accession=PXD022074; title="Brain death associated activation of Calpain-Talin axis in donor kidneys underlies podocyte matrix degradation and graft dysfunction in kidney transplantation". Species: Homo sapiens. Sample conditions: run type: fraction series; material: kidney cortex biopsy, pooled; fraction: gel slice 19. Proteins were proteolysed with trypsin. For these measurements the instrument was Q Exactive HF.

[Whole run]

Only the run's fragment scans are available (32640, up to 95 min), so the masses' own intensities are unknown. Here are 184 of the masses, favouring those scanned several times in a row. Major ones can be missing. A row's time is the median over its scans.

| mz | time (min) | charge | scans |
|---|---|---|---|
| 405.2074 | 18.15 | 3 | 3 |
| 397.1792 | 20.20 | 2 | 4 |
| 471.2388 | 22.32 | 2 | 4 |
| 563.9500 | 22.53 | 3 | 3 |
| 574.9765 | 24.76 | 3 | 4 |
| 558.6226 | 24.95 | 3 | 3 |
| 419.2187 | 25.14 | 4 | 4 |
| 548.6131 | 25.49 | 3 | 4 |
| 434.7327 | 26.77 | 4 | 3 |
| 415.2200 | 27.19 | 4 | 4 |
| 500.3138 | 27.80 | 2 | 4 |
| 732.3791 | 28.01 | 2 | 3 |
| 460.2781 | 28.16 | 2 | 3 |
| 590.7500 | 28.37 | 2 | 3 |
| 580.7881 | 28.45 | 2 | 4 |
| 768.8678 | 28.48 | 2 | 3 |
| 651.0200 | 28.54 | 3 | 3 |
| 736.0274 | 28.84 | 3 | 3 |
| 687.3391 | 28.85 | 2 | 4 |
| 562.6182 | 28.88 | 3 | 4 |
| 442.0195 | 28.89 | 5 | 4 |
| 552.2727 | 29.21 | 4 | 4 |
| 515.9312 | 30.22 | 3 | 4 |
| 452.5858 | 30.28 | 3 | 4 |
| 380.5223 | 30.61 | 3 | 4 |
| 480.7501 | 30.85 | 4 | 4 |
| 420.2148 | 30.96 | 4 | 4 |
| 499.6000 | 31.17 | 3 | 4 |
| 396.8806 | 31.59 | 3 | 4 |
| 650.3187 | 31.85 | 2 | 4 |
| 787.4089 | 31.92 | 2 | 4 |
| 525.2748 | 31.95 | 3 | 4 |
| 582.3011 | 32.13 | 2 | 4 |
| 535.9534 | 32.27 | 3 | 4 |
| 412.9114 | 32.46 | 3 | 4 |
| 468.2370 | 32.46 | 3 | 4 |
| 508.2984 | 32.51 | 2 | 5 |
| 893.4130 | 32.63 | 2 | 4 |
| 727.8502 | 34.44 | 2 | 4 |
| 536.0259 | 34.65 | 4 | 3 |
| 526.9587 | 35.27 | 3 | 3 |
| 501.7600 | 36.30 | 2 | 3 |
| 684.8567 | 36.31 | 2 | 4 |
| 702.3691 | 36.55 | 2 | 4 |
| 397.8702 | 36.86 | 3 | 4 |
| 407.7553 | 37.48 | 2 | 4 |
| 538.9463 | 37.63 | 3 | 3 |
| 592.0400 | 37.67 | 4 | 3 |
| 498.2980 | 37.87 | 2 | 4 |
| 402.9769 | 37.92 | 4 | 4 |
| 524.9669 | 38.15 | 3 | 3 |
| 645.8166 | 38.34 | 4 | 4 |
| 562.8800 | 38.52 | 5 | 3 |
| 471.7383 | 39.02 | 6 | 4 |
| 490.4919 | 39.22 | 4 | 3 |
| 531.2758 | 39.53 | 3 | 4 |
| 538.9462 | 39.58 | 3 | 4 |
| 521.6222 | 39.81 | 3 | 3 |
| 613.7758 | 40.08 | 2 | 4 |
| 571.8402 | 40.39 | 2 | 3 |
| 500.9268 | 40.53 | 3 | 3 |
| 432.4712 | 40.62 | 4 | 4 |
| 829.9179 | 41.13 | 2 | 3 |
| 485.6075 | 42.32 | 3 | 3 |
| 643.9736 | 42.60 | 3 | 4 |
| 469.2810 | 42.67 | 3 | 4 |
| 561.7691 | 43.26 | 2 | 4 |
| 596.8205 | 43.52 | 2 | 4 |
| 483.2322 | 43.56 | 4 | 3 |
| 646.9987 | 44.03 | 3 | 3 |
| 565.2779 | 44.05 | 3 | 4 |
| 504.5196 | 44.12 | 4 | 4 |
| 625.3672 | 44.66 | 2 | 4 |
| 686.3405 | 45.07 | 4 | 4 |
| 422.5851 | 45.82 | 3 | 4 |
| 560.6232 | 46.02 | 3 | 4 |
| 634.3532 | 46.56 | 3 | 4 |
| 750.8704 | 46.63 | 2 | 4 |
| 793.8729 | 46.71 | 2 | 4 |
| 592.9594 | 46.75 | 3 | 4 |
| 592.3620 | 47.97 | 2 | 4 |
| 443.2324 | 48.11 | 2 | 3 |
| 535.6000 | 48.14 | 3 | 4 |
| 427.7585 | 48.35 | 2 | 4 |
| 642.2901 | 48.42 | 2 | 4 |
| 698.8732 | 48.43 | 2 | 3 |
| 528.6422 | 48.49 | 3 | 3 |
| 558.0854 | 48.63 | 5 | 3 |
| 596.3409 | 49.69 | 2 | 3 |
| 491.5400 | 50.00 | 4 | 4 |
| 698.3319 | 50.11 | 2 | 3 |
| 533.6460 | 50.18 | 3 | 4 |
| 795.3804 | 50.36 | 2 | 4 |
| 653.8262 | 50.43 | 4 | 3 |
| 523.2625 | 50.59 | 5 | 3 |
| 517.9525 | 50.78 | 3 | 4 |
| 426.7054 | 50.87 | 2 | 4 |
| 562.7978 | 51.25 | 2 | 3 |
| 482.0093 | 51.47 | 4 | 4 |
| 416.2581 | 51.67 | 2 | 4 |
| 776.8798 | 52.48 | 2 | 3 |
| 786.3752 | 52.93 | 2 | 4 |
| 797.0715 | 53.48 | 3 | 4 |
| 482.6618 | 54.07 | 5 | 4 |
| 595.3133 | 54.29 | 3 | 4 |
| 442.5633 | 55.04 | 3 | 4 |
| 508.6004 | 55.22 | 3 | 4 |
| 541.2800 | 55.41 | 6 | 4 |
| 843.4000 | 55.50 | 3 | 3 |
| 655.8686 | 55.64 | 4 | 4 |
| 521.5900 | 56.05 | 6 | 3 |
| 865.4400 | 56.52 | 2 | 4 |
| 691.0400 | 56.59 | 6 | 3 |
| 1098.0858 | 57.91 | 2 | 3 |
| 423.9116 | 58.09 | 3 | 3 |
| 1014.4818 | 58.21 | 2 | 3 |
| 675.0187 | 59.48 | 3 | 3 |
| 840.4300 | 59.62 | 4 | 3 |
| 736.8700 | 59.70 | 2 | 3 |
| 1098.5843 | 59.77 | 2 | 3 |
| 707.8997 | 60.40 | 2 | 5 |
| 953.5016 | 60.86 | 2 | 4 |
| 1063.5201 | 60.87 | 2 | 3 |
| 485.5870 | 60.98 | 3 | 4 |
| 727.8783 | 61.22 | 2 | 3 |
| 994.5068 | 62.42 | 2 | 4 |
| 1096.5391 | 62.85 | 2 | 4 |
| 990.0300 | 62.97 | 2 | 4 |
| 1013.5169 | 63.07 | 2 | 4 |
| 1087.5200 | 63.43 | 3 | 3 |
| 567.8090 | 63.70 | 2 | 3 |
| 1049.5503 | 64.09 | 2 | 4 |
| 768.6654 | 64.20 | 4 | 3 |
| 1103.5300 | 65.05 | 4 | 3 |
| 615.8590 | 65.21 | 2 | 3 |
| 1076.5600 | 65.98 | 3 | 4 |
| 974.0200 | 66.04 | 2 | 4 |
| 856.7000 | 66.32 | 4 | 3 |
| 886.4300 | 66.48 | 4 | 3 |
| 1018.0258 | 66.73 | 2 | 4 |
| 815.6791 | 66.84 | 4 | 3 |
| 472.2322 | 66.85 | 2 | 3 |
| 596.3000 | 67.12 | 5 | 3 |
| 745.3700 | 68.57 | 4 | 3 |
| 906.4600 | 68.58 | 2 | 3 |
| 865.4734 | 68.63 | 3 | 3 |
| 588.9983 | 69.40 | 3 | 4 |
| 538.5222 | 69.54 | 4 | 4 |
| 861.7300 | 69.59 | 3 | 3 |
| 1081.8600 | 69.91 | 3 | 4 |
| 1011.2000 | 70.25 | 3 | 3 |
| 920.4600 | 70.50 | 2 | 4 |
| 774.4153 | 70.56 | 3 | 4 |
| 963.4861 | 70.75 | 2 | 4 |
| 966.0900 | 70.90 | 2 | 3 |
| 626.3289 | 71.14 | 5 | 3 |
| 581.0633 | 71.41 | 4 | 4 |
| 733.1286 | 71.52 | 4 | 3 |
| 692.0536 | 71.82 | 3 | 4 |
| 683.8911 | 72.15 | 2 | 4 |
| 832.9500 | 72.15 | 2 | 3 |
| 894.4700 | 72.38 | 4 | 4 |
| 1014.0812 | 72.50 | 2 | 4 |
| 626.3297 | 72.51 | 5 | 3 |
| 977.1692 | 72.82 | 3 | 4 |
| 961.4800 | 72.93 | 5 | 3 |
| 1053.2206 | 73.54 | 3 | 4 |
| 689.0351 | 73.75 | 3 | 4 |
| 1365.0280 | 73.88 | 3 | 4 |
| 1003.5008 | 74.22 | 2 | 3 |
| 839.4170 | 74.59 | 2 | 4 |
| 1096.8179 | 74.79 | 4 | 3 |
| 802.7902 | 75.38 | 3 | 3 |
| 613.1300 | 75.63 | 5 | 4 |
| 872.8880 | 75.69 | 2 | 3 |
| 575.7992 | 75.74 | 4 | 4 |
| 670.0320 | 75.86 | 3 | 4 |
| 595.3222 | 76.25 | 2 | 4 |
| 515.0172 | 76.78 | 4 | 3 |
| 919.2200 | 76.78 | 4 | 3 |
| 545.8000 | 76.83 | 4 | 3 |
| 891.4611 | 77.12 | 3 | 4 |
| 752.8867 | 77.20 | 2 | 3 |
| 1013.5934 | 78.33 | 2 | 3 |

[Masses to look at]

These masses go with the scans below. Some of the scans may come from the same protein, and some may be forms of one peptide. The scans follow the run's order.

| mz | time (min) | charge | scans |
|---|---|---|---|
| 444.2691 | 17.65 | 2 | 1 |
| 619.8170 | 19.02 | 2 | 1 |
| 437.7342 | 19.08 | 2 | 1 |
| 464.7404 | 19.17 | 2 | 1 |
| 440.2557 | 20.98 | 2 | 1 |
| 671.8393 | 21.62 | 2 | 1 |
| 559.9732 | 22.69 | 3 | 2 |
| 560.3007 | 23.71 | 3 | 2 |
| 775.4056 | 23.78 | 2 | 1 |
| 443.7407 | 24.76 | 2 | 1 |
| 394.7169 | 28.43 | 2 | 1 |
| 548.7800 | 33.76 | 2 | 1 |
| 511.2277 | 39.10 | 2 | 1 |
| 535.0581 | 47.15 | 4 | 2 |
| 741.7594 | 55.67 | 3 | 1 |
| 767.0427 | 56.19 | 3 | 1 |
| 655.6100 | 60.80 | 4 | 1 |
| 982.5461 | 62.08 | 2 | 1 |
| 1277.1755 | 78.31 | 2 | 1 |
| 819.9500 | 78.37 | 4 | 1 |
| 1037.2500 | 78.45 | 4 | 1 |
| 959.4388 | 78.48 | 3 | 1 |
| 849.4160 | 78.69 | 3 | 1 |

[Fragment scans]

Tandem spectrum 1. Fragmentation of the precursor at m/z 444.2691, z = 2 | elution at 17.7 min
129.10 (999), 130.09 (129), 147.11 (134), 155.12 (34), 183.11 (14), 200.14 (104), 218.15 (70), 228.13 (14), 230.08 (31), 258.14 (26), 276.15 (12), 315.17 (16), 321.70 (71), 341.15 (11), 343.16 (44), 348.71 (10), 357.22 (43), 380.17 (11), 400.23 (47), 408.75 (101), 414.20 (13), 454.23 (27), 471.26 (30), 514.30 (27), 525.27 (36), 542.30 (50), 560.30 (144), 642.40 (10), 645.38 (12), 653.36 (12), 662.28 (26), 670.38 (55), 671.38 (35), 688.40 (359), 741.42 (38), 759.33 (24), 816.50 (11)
Assigned peaks: 129.10: y1-H2O, 130.09: y1-NH3, 147.11: y1, 183.11: b2-NH3, 200.14: b2, 218.15: y2, 228.13: int(NL), 230.08: int(DN), 343.16: int(DNL), 400.23: y7-NH3^2, 408.75: y7^2, 414.20: int(DNLA), 471.26: int(KDNL), 542.30: y5-H2O, 560.30: y5, 642.40: a6, 653.36: b6-NH3, 670.38: b6, 671.38: y6-NH3, 688.40: y6, 741.42: b7, 816.50: y7
Candidates:
1. AKKDNLAK: 98%
Protein: Ras-related protein Rab-35 (RAB35, Q15286)

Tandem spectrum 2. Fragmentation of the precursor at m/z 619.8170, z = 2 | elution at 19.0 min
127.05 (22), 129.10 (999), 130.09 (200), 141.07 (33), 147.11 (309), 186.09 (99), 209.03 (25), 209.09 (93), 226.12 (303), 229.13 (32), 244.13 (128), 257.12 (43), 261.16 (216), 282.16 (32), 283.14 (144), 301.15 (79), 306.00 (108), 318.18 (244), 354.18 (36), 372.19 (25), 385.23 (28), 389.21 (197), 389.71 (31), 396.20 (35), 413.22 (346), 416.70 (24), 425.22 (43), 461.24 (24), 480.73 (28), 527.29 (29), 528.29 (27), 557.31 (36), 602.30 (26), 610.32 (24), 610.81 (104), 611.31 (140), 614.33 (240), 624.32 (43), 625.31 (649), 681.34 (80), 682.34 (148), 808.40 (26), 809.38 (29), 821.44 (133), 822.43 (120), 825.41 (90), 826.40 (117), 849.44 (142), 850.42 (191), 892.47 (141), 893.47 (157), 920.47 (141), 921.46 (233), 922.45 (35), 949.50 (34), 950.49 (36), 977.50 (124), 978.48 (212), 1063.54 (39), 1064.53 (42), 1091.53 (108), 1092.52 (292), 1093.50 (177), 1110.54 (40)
Assigned peaks: 129.10: y1-H2O, 130.09: y1-NH3, 147.11: y1, 186.09: b3, 226.12: int(GPA), 229.13: a4, 244.13: y2-NH3, 257.12: b4, 261.16: y2, 301.15: y3-NH3, 318.18: y3, 372.19: y4-NH3, 385.23: a5, 389.21: y4, 389.71: b9^2, 396.20: b5-NH3, 413.22: b5, 416.70: b10-NH3^2, 425.22: b10^2, 480.73: b12-NH3^2, 557.31: y6, 610.32: parent-H2O^2, 610.81: parent-NH3^2, 614.33: y7, 624.32: b7, 681.34: b8, 682.34: b8 13C, 808.40: y9-NH3, 821.44: a10, 825.41: y9, 849.44: b10, 892.47: a11, 893.47: a11 13C, 920.47: b11, 921.46: b11 13C, 949.50: a12, 977.50: b12, 1063.54: a13, 1091.53: b13
Candidates:
1. GGAARPNGPAAGNK selected as M+1: 75%
2. GGAARPN(deam)GPAAGNK: 15%
Protein: Ras-related protein Rab-5C (RAB5C, P51148)

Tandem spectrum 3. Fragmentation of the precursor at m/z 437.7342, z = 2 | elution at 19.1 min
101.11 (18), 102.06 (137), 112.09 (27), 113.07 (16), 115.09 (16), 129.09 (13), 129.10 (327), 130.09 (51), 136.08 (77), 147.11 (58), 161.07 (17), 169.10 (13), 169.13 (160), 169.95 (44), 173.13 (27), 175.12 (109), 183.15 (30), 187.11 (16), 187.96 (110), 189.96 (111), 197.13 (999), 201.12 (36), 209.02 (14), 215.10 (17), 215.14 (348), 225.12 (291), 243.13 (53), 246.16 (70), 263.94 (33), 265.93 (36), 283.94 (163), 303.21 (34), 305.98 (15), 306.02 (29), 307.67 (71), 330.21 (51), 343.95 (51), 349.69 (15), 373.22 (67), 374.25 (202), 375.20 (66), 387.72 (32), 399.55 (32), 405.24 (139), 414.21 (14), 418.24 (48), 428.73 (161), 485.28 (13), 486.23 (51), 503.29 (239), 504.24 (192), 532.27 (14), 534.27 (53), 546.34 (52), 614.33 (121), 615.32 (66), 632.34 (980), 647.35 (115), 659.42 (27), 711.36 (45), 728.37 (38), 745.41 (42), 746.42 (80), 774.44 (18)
Assigned peaks: 101.11: K immonium, 102.06: a1, 112.09: R-NH3 immonium, 129.10: y1-H2O, 130.09: y1-NH3, 147.11: y1, 215.14: a2, 225.12: b2-H2O, 243.13: b2, 303.21: y2, 307.67: y5-H2O^2, 373.22: y6^2, 374.25: y3, 428.73: parent-H2O^2, 485.28: y4-H2O, 486.23: int(EEAR), 503.29: y4, 614.33: y5-H2O, 615.32: y5-NH3, 632.34: y5, 745.41: y6
Candidates:
1. ELEEARK: 99%
Protein: Talin-1 (TLN1, Q9Y490) (or a close relative)

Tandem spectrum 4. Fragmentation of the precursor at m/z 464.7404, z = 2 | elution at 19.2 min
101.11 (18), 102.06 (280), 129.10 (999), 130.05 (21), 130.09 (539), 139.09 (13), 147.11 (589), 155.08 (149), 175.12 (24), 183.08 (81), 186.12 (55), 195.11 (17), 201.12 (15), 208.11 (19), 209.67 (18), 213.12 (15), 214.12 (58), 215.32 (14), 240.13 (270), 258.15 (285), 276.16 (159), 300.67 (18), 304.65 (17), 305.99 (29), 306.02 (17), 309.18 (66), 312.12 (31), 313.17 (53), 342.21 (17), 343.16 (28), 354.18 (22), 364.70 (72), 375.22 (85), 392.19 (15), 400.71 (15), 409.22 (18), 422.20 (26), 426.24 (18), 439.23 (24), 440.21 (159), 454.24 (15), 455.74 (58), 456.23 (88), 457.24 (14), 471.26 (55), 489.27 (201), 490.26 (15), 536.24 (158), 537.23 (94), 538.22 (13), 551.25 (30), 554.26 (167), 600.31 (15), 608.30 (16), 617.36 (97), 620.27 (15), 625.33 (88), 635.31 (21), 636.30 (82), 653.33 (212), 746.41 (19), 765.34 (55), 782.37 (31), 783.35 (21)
Assigned peaks: 101.11: K immonium, 102.06: E immonium, 129.10: y1-H2O, 130.09: y1-NH3, 147.11: y1, 155.08: a2, 183.08: b2, 186.12: int(NV-CO), 214.12: int(NV), 258.15: y2-H2O, 276.16: y2, 300.67: y5-NH3^2, 309.18: y5^2, 312.12: b3, 342.21: int(KNV), 343.16: int(NVE), 364.70: y6-H2O^2, 375.22: y3, 400.71: y7-NH3^2, 409.22: y7^2, 422.20: b4-H2O, 440.21: b4, 455.74: parent-H2O^2, 456.23: parent-NH3^2, 471.26: y4-H2O, 489.27: y4, 536.24: b5-H2O, 537.23: b5-NH3, 554.26: b5, 617.36: y5, 625.33: a6, 635.31: b6-H2O, 636.30: b6-NH3, 653.33: b6, 746.41: y6, 765.34: b7-NH3, 782.37: b7
Candidates:
1. (pyro)-QAEKNVEK: 99%
Protein: Large ribosomal subunit protein uL13 (RPL13A, P40429)

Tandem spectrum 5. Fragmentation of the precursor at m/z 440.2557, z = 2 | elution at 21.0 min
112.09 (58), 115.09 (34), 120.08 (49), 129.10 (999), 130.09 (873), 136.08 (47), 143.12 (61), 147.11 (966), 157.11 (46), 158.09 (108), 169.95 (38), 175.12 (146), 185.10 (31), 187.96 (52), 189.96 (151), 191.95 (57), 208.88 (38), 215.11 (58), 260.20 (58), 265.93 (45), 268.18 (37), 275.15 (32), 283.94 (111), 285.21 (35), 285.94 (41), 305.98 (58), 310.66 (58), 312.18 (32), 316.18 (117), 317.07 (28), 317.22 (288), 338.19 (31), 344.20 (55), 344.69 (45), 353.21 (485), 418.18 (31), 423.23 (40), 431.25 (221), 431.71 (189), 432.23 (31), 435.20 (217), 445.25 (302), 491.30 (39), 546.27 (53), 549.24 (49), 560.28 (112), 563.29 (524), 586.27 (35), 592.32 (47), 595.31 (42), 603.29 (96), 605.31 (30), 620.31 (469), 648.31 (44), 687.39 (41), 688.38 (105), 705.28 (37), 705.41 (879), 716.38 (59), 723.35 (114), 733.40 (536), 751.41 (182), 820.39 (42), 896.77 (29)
Assigned peaks: 112.09: R-NH3 immonium, 129.10: y1-H2O, 130.09: y1-NH3, 136.08: Y immonium, 147.11: y1, 260.20: y2, 268.18: b2-NH3, 285.21: b2, 310.66: b5^2, 317.22: y3, 431.25: parent-H2O^2, 435.20: int(RYD), 546.27: b4-NH3, 563.29: b4, 592.32: a5, 595.31: y5, 603.29: b5-NH3, 620.31: b5, 705.41: a6, 716.38: b6-NH3, 733.40: b6, 751.41: y6
Candidates:
1. KRYDGLK: 99%
Protein: Translin (TSN, Q15631)

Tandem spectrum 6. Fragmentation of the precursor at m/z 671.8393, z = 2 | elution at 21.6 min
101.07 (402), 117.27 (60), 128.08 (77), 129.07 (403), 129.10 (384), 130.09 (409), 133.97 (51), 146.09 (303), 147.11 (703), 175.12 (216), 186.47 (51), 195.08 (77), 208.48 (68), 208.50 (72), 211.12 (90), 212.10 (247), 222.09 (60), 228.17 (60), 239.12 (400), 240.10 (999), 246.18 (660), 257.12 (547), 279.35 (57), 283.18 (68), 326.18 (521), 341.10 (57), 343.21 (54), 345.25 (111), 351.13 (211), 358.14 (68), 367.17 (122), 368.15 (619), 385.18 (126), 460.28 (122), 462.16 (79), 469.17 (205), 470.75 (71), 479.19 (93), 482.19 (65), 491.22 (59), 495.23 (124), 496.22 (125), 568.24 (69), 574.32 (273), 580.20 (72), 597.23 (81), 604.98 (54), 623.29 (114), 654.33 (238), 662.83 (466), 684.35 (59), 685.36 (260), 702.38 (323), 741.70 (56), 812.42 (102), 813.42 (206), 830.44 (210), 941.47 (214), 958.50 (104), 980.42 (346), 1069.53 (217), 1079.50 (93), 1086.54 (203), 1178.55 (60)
Assigned peaks: 101.07: a1, 129.10: y1-H2O, 130.09: y1-NH3, 147.11: y1, 228.17: y2-H2O, 239.12: b2-H2O, 240.10: b2-NH3, 246.18: y2, 257.12: b2, 345.25: y3, 367.17: b3-H2O, 368.15: b3-NH3, 385.18: b3, 460.28: y4, 470.75: y8-H2O^2, 495.23: b4-H2O, 496.22: b4-NH3, 574.32: y5, 623.29: b5-H2O, 662.83: parent-H2O^2, 685.36: y6-NH3, 702.38: y6, 812.42: y7-H2O, 813.42: y7-NH3, 830.44: y7, 941.47: y8-NH3, 958.50: y8, 980.42: b8-H2O, 1069.53: y9-NH3, 1086.54: y9, 1178.55: b10-H2O
Candidates:
1. QQQQQQNDVVK: 99%
Protein: Ras-related protein Rab-35 (RAB35, Q15286)

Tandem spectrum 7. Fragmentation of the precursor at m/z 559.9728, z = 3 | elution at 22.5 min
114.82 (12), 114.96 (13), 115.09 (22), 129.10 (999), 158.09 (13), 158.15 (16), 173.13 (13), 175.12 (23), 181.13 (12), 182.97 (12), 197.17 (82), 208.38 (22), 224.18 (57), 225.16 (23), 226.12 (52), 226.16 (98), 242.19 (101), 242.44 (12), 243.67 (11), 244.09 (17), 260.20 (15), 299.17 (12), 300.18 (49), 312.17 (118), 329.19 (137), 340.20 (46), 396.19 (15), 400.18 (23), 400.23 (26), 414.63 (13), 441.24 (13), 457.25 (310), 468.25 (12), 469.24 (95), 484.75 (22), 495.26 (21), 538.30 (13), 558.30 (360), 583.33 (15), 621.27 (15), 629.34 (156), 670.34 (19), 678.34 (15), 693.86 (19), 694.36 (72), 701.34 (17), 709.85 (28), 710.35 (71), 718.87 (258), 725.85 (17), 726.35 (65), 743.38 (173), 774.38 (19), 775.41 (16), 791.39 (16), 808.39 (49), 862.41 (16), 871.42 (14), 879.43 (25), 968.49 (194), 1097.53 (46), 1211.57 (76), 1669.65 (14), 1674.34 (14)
Assigned peaks: 158.09: y1-NH3, 175.12: y1, 224.18: b2-H2O, 225.16: b2-NH3, 226.12: int(PQ), 226.16: int(PK), 242.19: b2, 244.09: int(NE), 312.17: y3-NH3, 329.19: y3, 340.20: int(PKN), 400.23: y4, 457.25: y5, 469.24: int(PKNE), 484.75: y10^2, 558.30: y6, 629.34: y7, 670.34: y13^2, 710.35: y14-NH3^2, 718.87: y14^2, 726.35: y8-NH3, 743.38: y8, 775.41: y15^2, 968.49: y10, 1097.53: y11, 1211.57: y12
Candidates:
1. KLPKNEPQNATGAPGR: 99%
Protein: Ras-related protein Rab-5C (RAB5C, P51148)

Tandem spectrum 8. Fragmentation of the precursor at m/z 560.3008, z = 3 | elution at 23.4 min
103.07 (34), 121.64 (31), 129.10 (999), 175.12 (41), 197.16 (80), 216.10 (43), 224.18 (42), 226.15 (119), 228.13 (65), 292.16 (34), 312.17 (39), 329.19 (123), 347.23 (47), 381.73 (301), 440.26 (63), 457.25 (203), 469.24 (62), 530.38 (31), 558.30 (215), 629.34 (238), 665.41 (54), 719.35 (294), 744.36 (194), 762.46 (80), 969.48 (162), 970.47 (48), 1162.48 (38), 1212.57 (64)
Compared with scan 7, this peptide measures about 0.98 Da heavier. Recurring here: that scan's y1, y3, y5, y6 and y7. Shifted by that mass, divided by the ion's charge: scan 7's y8 to 744.36, y10 to 969.48, y12 to 1212.57, y14^2 to 719.35.
Assigned peaks: 175.12: y1, 224.18: b2-H2O, 226.15: int(PK), 312.17: y3-NH3, 329.19: y3, 457.25: y5, 469.24: int(PKNE), 558.30: y6, 629.34: y7, 719.35: y14^2, 744.36: y8, 969.48: y10, 1212.57: y12
Candidates:
1. KLPKNEPQN(deam)ATGAPGR: 98%
Protein: Ras-related protein Rab-5C (RAB5C, P51148)

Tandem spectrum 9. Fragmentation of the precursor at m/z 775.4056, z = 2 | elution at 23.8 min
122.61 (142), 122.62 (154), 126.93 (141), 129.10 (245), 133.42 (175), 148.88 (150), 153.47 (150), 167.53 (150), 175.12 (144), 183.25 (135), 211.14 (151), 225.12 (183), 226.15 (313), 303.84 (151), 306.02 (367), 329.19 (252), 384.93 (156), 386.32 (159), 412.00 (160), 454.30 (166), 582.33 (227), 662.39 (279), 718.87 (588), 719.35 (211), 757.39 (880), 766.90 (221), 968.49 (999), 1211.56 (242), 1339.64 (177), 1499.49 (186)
Relative to scan 7, this peptide measures about 128.10 Da lighter. Shared peaks include that scan's y1, y3, y10 and y14^2.
Assigned peaks: 175.12: y1, 211.14: b2, 329.19: y3, 582.33: b5, 718.87: y14^2, 766.90: parent-NH3^2, 968.49: y10
Candidates:
1. LPKNEPQNATGAPGR: 90%
Protein: Ras-related protein Rab-5C (RAB5C, P51148)

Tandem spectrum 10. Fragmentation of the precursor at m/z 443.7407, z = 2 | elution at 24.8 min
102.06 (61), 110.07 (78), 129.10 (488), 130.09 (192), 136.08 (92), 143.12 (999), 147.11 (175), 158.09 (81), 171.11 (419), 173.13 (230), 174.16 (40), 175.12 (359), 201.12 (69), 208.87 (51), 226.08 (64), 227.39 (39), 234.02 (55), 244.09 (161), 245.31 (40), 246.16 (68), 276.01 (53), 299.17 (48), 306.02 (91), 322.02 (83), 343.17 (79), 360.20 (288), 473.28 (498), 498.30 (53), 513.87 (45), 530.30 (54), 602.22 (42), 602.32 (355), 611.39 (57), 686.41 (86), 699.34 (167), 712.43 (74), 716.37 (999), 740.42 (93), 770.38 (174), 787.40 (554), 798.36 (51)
Assigned peaks: 102.06: E immonium, 143.12: a2, 158.09: y1-NH3, 171.11: b2, 175.12: y1, 226.08: int(NE-H2O), 244.09: int(NE), 246.16: y2, 299.17: int(LNA), 343.17: y3-NH3, 360.20: y3, 473.28: y4, 602.32: y5, 699.34: y6-NH3, 716.37: y6, 770.38: y7-NH3, 787.40: y7
Candidates:
1. VANELNAR: 99%
Protein: Solute carrier family 66 member 2 (SLC66A2, Q8N2U9)

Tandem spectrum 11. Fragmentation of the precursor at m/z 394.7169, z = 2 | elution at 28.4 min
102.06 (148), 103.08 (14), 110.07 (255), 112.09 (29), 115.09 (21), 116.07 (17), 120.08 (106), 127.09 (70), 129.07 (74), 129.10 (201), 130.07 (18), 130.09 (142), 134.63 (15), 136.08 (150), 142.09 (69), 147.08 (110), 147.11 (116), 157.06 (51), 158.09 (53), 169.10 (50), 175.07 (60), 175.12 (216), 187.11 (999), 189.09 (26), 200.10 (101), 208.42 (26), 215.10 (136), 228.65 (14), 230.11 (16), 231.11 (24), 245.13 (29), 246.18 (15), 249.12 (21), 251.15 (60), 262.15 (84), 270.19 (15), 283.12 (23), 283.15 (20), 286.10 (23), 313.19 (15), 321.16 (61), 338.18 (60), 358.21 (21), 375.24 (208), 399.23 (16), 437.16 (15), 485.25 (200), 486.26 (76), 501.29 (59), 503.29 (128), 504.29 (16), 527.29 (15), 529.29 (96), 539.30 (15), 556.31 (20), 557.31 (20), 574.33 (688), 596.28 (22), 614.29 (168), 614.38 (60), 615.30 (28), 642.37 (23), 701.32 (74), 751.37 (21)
Assigned peaks: 112.09: R-NH3 immonium, 158.09: y1-NH3, 175.12: y1, 187.11: a2, 200.10: int(AQ), 215.10: b2, 245.13: y2-NH3, 262.15: y2, 313.19: int(AQL), 358.21: y3-NH3, 375.24: y3, 486.26: y4-NH3, 503.29: y4, 557.31: y5-NH3, 574.33: y5
Candidates:
1. DVAQLSR: 99%
Protein: Regulator of microtubule dynamics protein 1 (RMDN1, Q96DB5)

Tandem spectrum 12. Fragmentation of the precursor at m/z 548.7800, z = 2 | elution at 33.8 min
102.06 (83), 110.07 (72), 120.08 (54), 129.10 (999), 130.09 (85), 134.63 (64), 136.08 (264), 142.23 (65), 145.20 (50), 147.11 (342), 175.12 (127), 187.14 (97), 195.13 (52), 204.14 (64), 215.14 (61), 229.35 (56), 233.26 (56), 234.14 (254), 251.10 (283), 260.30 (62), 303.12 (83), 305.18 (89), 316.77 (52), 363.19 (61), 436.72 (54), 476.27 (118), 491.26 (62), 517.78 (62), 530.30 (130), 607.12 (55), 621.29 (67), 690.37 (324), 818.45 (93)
Assigned peaks: 102.06: E immonium, 129.10: y1-H2O, 130.09: y1-NH3, 136.08: Y immonium, 147.11: y1, 234.14: y2, 251.10: a2, 363.19: y3, 476.27: y4, 491.26: y8^2, 621.29: b5, 690.37: y6, 818.45: y7
Candidates:
1. DYKVDLESK: 99%
Protein: Zinc finger matrin-type protein 2 (ZMAT2, Q96NC0)

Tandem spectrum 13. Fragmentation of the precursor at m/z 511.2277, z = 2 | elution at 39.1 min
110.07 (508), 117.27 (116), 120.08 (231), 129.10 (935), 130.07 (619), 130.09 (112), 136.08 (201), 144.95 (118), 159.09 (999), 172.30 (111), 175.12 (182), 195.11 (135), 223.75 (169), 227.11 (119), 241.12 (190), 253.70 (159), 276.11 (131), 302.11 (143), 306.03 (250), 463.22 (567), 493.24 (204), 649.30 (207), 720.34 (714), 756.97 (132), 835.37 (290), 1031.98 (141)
Assigned peaks: 159.09: W immonium, 175.12: y1, 302.11: b2, 463.22: y4, 649.30: y5, 720.34: y6, 835.37: y7
Candidates:
1. WDAWSNSR: 99%
Protein: Beta-crystallin B3 (CRYBB3, P26998)

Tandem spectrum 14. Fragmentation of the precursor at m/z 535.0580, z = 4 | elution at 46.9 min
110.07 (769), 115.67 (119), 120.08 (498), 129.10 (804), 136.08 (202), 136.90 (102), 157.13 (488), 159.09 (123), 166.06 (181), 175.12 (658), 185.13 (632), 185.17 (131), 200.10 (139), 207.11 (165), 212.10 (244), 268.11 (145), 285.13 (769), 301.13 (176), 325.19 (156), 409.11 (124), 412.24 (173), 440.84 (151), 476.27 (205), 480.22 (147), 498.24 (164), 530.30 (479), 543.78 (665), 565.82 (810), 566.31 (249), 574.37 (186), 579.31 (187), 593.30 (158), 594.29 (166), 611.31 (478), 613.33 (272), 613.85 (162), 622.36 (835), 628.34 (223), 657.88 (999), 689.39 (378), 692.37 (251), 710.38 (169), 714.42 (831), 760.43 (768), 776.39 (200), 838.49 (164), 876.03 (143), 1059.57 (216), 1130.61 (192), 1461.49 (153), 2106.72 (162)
Assigned peaks: 157.13: int(IA-CO), 175.12: y1, 185.13: int(IA), 200.10: b2, 212.10: int(PN), 325.19: int(PNI), 480.22: b5-H2O, 498.24: b5, 530.30: y10^2, 565.82: y11^2, 574.37: y5, 593.30: b6-H2O, 594.29: b6-NH3, 611.31: b6, 613.85: y12-NH3^2, 622.36: y12^2, 657.88: y13^2, 689.39: y6, 692.37: b7-H2O, 710.38: b7, 714.42: y14^2, 760.43: y7, 1130.61: y11
Candidates:
1. QASPNIVIALAGNKADLASKR: 99%
Protein: Ras-related protein Rab-5C (RAB5C, P51148)

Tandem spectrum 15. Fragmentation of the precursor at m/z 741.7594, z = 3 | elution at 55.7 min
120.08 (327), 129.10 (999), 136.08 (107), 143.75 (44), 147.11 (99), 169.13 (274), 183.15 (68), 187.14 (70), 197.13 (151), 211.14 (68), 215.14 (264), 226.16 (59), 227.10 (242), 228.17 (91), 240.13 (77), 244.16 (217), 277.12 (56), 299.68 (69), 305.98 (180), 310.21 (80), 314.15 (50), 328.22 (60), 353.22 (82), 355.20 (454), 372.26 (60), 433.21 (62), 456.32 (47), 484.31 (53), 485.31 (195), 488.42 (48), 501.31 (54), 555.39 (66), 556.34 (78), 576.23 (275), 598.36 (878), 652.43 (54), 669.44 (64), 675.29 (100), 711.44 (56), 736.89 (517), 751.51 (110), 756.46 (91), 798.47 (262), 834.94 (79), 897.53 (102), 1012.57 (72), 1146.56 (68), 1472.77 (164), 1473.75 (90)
Assigned peaks: 120.08: F immonium, 129.10: y1-H2O, 147.11: y1, 169.13: int(PV-CO), 187.14: int(TL-CO), 197.13: int(PV), 211.14: b2-NH3, 215.14: int(TL), 226.16: y2-H2O, 227.10: int(PE), 228.17: b2, 244.16: y2, 277.12: int(FE), 299.68: y5^2, 310.21: int(LPV), 328.22: int(TLL), 355.20: int(PEK), 372.26: y3, 456.32: int(KTLL), 501.31: y4, 555.39: b5, 576.23: int(PSFED), 598.36: y5, 652.43: b6, 675.29: int(PSFEDV), 711.44: y6, 736.89: y13^2, 751.51: b7, 798.47: y7, 834.94: y15^2, 897.53: y8, 1012.57: y9, 1472.77: y13
Candidates:
1. VKTLLPVPSFEDVSIPEKPK: 99%
Protein: Large ribosomal subunit protein uL16m (MRPL16, Q9NX20)

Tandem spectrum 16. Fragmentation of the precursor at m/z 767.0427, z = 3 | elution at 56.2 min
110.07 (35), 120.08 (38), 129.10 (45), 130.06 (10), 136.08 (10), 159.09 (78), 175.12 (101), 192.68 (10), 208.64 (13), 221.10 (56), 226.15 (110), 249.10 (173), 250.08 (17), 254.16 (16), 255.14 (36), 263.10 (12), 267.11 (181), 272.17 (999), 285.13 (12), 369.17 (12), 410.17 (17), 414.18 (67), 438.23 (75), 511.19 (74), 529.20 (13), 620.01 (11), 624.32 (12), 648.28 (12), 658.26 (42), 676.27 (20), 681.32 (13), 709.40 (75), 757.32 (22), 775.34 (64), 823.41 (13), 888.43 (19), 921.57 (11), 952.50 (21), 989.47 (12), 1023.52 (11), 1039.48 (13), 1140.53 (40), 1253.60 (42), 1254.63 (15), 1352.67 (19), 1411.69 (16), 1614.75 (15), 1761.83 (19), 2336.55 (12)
Assigned peaks: 110.07: H immonium, 120.08: F immonium, 159.09: W immonium, 175.12: y1, 226.15: int(PK), 249.10: b2-H2O, 254.16: y2-H2O, 255.14: y2-NH3, 263.10: int(FD), 267.11: b2, 272.17: y2, 285.13: int(HF), 410.17: int(FDF), 414.18: b3, 438.23: int(PKPD), 511.19: b4-H2O, 529.20: b4, 648.28: a5, 658.26: b5-H2O, 676.27: b5, 709.40: y6, 757.32: b6-H2O, 775.34: b6, 888.43: b7, 952.50: y8, 989.47: b8, 1023.52: y9, 1411.69: y13
Candidates:
1. EHFDFVLTSEAAGWPKPDPR: 99%
Protein: Haloacid dehalogenase-like hydrolase domain-containing protein 3 (HDHD3, Q9BSH5)

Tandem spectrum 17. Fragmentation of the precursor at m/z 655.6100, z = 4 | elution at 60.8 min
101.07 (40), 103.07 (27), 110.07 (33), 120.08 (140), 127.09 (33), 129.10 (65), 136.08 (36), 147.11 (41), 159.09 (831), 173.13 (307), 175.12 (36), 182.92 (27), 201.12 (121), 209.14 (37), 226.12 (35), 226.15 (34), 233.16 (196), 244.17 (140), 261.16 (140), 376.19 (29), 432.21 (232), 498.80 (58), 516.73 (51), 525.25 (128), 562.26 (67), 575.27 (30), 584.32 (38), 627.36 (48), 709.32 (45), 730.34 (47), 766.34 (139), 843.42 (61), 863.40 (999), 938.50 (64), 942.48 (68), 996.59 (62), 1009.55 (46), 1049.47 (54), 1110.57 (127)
Assigned peaks: 101.07: Q immonium, 110.07: H immonium, 120.08: F immonium, 129.10: y1-H2O, 147.11: y1, 226.15: y2-H2O, 244.17: y2, 498.80: y9^2, 730.34: b7, 843.42: b8, 942.48: b9, 996.59: y9
Candidates:
1. AVGMHSFLVVGPQALDPVVRDSVPK selected as M+1: 90%
Protein: Haloacid dehalogenase-like hydrolase domain-containing protein 3 (HDHD3, Q9BSH5)

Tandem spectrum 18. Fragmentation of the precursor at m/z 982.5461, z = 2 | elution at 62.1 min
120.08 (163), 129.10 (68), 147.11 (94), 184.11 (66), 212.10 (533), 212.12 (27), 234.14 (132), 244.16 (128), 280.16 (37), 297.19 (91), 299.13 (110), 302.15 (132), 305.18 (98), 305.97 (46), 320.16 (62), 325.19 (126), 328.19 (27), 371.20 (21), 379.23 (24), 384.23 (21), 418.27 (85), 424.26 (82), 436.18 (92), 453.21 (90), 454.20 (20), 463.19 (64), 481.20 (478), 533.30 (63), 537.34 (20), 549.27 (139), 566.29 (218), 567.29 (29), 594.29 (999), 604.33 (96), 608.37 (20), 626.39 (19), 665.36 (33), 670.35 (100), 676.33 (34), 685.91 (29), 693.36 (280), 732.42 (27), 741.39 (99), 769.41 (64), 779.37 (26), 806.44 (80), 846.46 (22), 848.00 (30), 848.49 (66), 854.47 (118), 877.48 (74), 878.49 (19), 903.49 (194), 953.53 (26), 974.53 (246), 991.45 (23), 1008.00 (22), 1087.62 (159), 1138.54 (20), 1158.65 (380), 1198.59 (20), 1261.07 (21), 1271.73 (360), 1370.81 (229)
Assigned peaks: 129.10: y1-H2O, 147.11: y1, 184.11: int(PN-CO), 212.10: int(PN), 234.14: y2, 299.13: int(SPN), 305.18: y3, 325.19: int(PNI), 418.27: y4, 424.26: int(PNIV), 453.21: a5, 463.19: b5-H2O, 481.20: b5, 533.30: y5, 537.34: int(PNIVI), 566.29: a6, 594.29: b6, 604.33: y6, 665.36: a7, 676.33: b7-NH3, 685.91: y14^2, 693.36: b7, 732.42: y7, 806.44: b8, 846.46: y8, 848.00: y17^2, 877.48: b9, 903.49: y9, 974.53: y10, 1087.62: y11, 1158.65: y12, 1271.73: y13, 1370.81: y14
Candidates:
1. (pyro)-QASPNIVIALAGNKADLASK: 99%
Protein: Ras-related protein Rab-5C (RAB5C, P51148)

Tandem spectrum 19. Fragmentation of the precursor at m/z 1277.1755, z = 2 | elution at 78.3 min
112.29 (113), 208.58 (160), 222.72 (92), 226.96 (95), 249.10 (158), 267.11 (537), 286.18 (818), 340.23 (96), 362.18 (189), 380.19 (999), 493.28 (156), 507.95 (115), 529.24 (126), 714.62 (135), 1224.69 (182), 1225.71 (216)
Assigned peaks: 249.10: b2-H2O, 267.11: b2, 286.18: y3, 362.18: b3-H2O, 380.19: b3, 493.28: b4, 1224.69: b11
Candidates:
1. EHILPSLAHLLPALDC(cam)LEGSTPGL: 60%
Protein: Haloacid dehalogenase-like hydrolase domain-containing protein 3 (HDHD3, Q9BSH5), if the peptide is right

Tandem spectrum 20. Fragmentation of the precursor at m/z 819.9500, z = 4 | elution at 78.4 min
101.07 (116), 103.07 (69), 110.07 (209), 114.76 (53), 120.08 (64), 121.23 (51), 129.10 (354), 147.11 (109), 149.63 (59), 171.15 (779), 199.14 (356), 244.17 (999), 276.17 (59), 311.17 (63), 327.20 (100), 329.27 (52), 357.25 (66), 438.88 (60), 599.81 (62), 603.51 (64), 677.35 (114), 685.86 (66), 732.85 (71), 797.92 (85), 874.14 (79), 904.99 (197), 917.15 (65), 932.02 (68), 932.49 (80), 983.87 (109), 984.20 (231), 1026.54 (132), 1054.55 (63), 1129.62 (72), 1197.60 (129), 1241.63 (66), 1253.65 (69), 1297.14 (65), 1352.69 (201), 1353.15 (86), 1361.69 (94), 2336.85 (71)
Assigned peaks: 101.07: Q immonium, 110.07: H immonium, 120.08: F immonium, 129.10: y1-H2O, 147.11: y1, 171.15: a2, 199.14: b2, 244.17: y2, 327.20: b3, 357.25: y3, 677.35: y13^2, 732.85: y14-NH3^2, 797.92: y15^2, 874.14: y24^3, 904.99: y17^2, 917.15: y25^3, 932.49: y9, 983.87: y27^3, 984.20: y27^3 13C, 1026.54: y28^3, 1197.60: y11, 1241.63: b11
Candidates:
1. VVQSLEQTAREILTLLQGVHQGAGFQDIPK selected as M+1: 85%
Protein: Translin (TSN, Q15631)

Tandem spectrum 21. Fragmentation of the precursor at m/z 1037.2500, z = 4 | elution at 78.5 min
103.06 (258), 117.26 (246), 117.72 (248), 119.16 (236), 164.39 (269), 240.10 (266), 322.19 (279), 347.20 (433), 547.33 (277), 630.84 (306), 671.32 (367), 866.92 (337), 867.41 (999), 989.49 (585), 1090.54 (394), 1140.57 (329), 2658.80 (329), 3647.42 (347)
Assigned peaks: 347.20: y3, 547.33: y5, 671.32: b5, 866.92: b14^2, 989.49: y10, 1090.54: y11
Candidates:
1. HQEYLKLETTWMTAVGLSEMAAEAAYQTGADQASITAR selected as M+3: 55%
Protein: Diablo IAP-binding mitochondrial protein (DIABLO, Q9NR28), if the peptide is right

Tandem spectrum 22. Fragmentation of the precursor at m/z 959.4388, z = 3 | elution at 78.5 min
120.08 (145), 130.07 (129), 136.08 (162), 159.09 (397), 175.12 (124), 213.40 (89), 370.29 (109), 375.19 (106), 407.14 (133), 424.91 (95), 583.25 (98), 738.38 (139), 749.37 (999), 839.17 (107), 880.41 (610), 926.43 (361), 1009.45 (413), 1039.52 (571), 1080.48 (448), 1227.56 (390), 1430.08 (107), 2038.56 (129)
Assigned peaks: 120.08: F immonium, 136.08: Y immonium, 159.09: W immonium, 175.12: y1, 375.19: y5^2, 738.38: b7, 749.37: y5, 880.41: y6, 926.43: b9, 1009.45: y7, 1039.52: b10, 1080.48: y8, 1227.56: y9
Candidates:
1. DATSIHLMGIWC(cam)YTFAEMPWYQR: 90%
Protein: Regulator of microtubule dynamics protein 1 (RMDN1, Q96DB5)

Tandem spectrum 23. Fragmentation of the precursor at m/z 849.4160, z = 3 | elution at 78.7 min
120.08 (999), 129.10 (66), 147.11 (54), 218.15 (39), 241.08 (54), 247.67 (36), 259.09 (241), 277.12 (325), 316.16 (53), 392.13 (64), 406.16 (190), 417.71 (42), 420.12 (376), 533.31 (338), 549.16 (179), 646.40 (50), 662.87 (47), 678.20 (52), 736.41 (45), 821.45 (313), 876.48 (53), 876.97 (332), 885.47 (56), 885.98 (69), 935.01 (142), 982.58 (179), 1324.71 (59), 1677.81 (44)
Assigned peaks: 120.08: F immonium, 129.10: y1-H2O, 147.11: y1, 218.15: y2, 241.08: int(EE-H2O), 259.09: int(EE), 277.12: int(EF), 316.16: int(PFA), 392.13: a3, 406.16: int(EFE), 420.12: b3, 533.31: y5, 549.16: b4, 646.40: y6, 662.87: y12^2, 678.20: b5, 821.45: y15^2, 876.48: y16-H2O^2, 876.97: y16-NH3^2, 885.47: y16^2, 935.01: y17^2, 982.58: y9
Candidates:
1. C(pyrocam)EFEEVQGFLDQVAHKLPFAAK: 70%
Protein: Large ribosomal subunit protein uL16m (MRPL16, Q9NX20), if the peptide is right

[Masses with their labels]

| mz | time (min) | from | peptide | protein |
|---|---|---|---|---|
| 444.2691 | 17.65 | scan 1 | AKKDNLAK | RAB35 |
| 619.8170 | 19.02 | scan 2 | GGAARPNGPAAGNK selected as M+1 (uncertain) | RAB5C |
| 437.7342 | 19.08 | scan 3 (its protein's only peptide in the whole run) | ELEEARK | TLN1 (or a close relative) (rests on one peptide) |
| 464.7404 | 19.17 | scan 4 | (pyro)-QAEKNVEK | RPL13A |
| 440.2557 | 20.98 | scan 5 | KRYDGLK | TSN |
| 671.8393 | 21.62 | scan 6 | QQQQQQNDVVK | RAB35 |
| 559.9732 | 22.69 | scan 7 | KLPKNEPQNATGAPGR | RAB5C |
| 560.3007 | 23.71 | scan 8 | KLPKNEPQN(deam)ATGAPGR | RAB5C |
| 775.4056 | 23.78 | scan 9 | LPKNEPQNATGAPGR | RAB5C |
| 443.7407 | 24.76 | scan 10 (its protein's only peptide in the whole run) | VANELNAR | SLC66A2 (rests on one peptide) |
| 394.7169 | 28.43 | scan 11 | DVAQLSR | RMDN1 |
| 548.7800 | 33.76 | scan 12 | DYKVDLESK | ZMAT2 |
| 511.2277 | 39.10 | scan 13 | WDAWSNSR | CRYBB3 |
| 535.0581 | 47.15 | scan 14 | QASPNIVIALAGNKADLASKR | RAB5C |
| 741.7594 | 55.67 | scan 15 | VKTLLPVPSFEDVSIPEKPK | MRPL16 |
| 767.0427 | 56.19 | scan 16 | EHFDFVLTSEAAGWPKPDPR | HDHD3 |
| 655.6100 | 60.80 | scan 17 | AVGMHSFLVVGPQALDPVVRDSVPK selected as M+1 | HDHD3 |
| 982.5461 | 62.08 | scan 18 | (pyro)-QASPNIVIALAGNKADLASK | RAB5C |
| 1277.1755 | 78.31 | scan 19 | EHILPSLAHLLPALDC(cam)LEGSTPGL (uncertain) | HDHD3, if the peptide is right |
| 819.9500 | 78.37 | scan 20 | VVQSLEQTAREILTLLQGVHQGAGFQDIPK selected as M+1 | TSN |
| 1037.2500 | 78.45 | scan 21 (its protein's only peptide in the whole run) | HQEYLKLETTWMTAVGLSEMAAEAAYQTGADQASITAR selected as M+3 (uncertain) | DIABLO, if the peptide is right (rests on one peptide) |
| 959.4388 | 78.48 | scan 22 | DATSIHLMGIWC(cam)YTFAEMPWYQR | RMDN1 |
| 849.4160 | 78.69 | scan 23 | C(pyrocam)EFEEVQGFLDQVAHKLPFAAK (uncertain) | MRPL16, if the peptide is right |

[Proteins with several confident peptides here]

- Scans 1 and 6: 2 peptides of Ras-related protein Rab-35 (RAB35, Q15286). These scans cover residues 171-189 of its 201 residues.
- Scans 2, 7, 8, 9, 14 and 18: 5 peptides of Ras-related protein Rab-5C (RAB5C, P51148). These scans cover residues 5-18, 122-142 and 181-196 of its 216 residues.
- Scans 5 and 20: 2 peptides of Translin (TSN, Q15631). These scans cover residues 27-56 and 193-199 of its 228 residues.
- Scans 11 and 22: 2 peptides of Regulator of microtubule dynamics protein 1 (RMDN1, Q96DB5). These scans cover residues 127-133 and 204-226 of its 314 residues.
- Scans 16 and 17: 2 peptides of Haloacid dehalogenase-like hydrolase domain-containing protein 3 (HDHD3, Q9BSH5). These scans cover residues 152-171 and 203-227 of its 251 residues. Scan 19 may belong here too.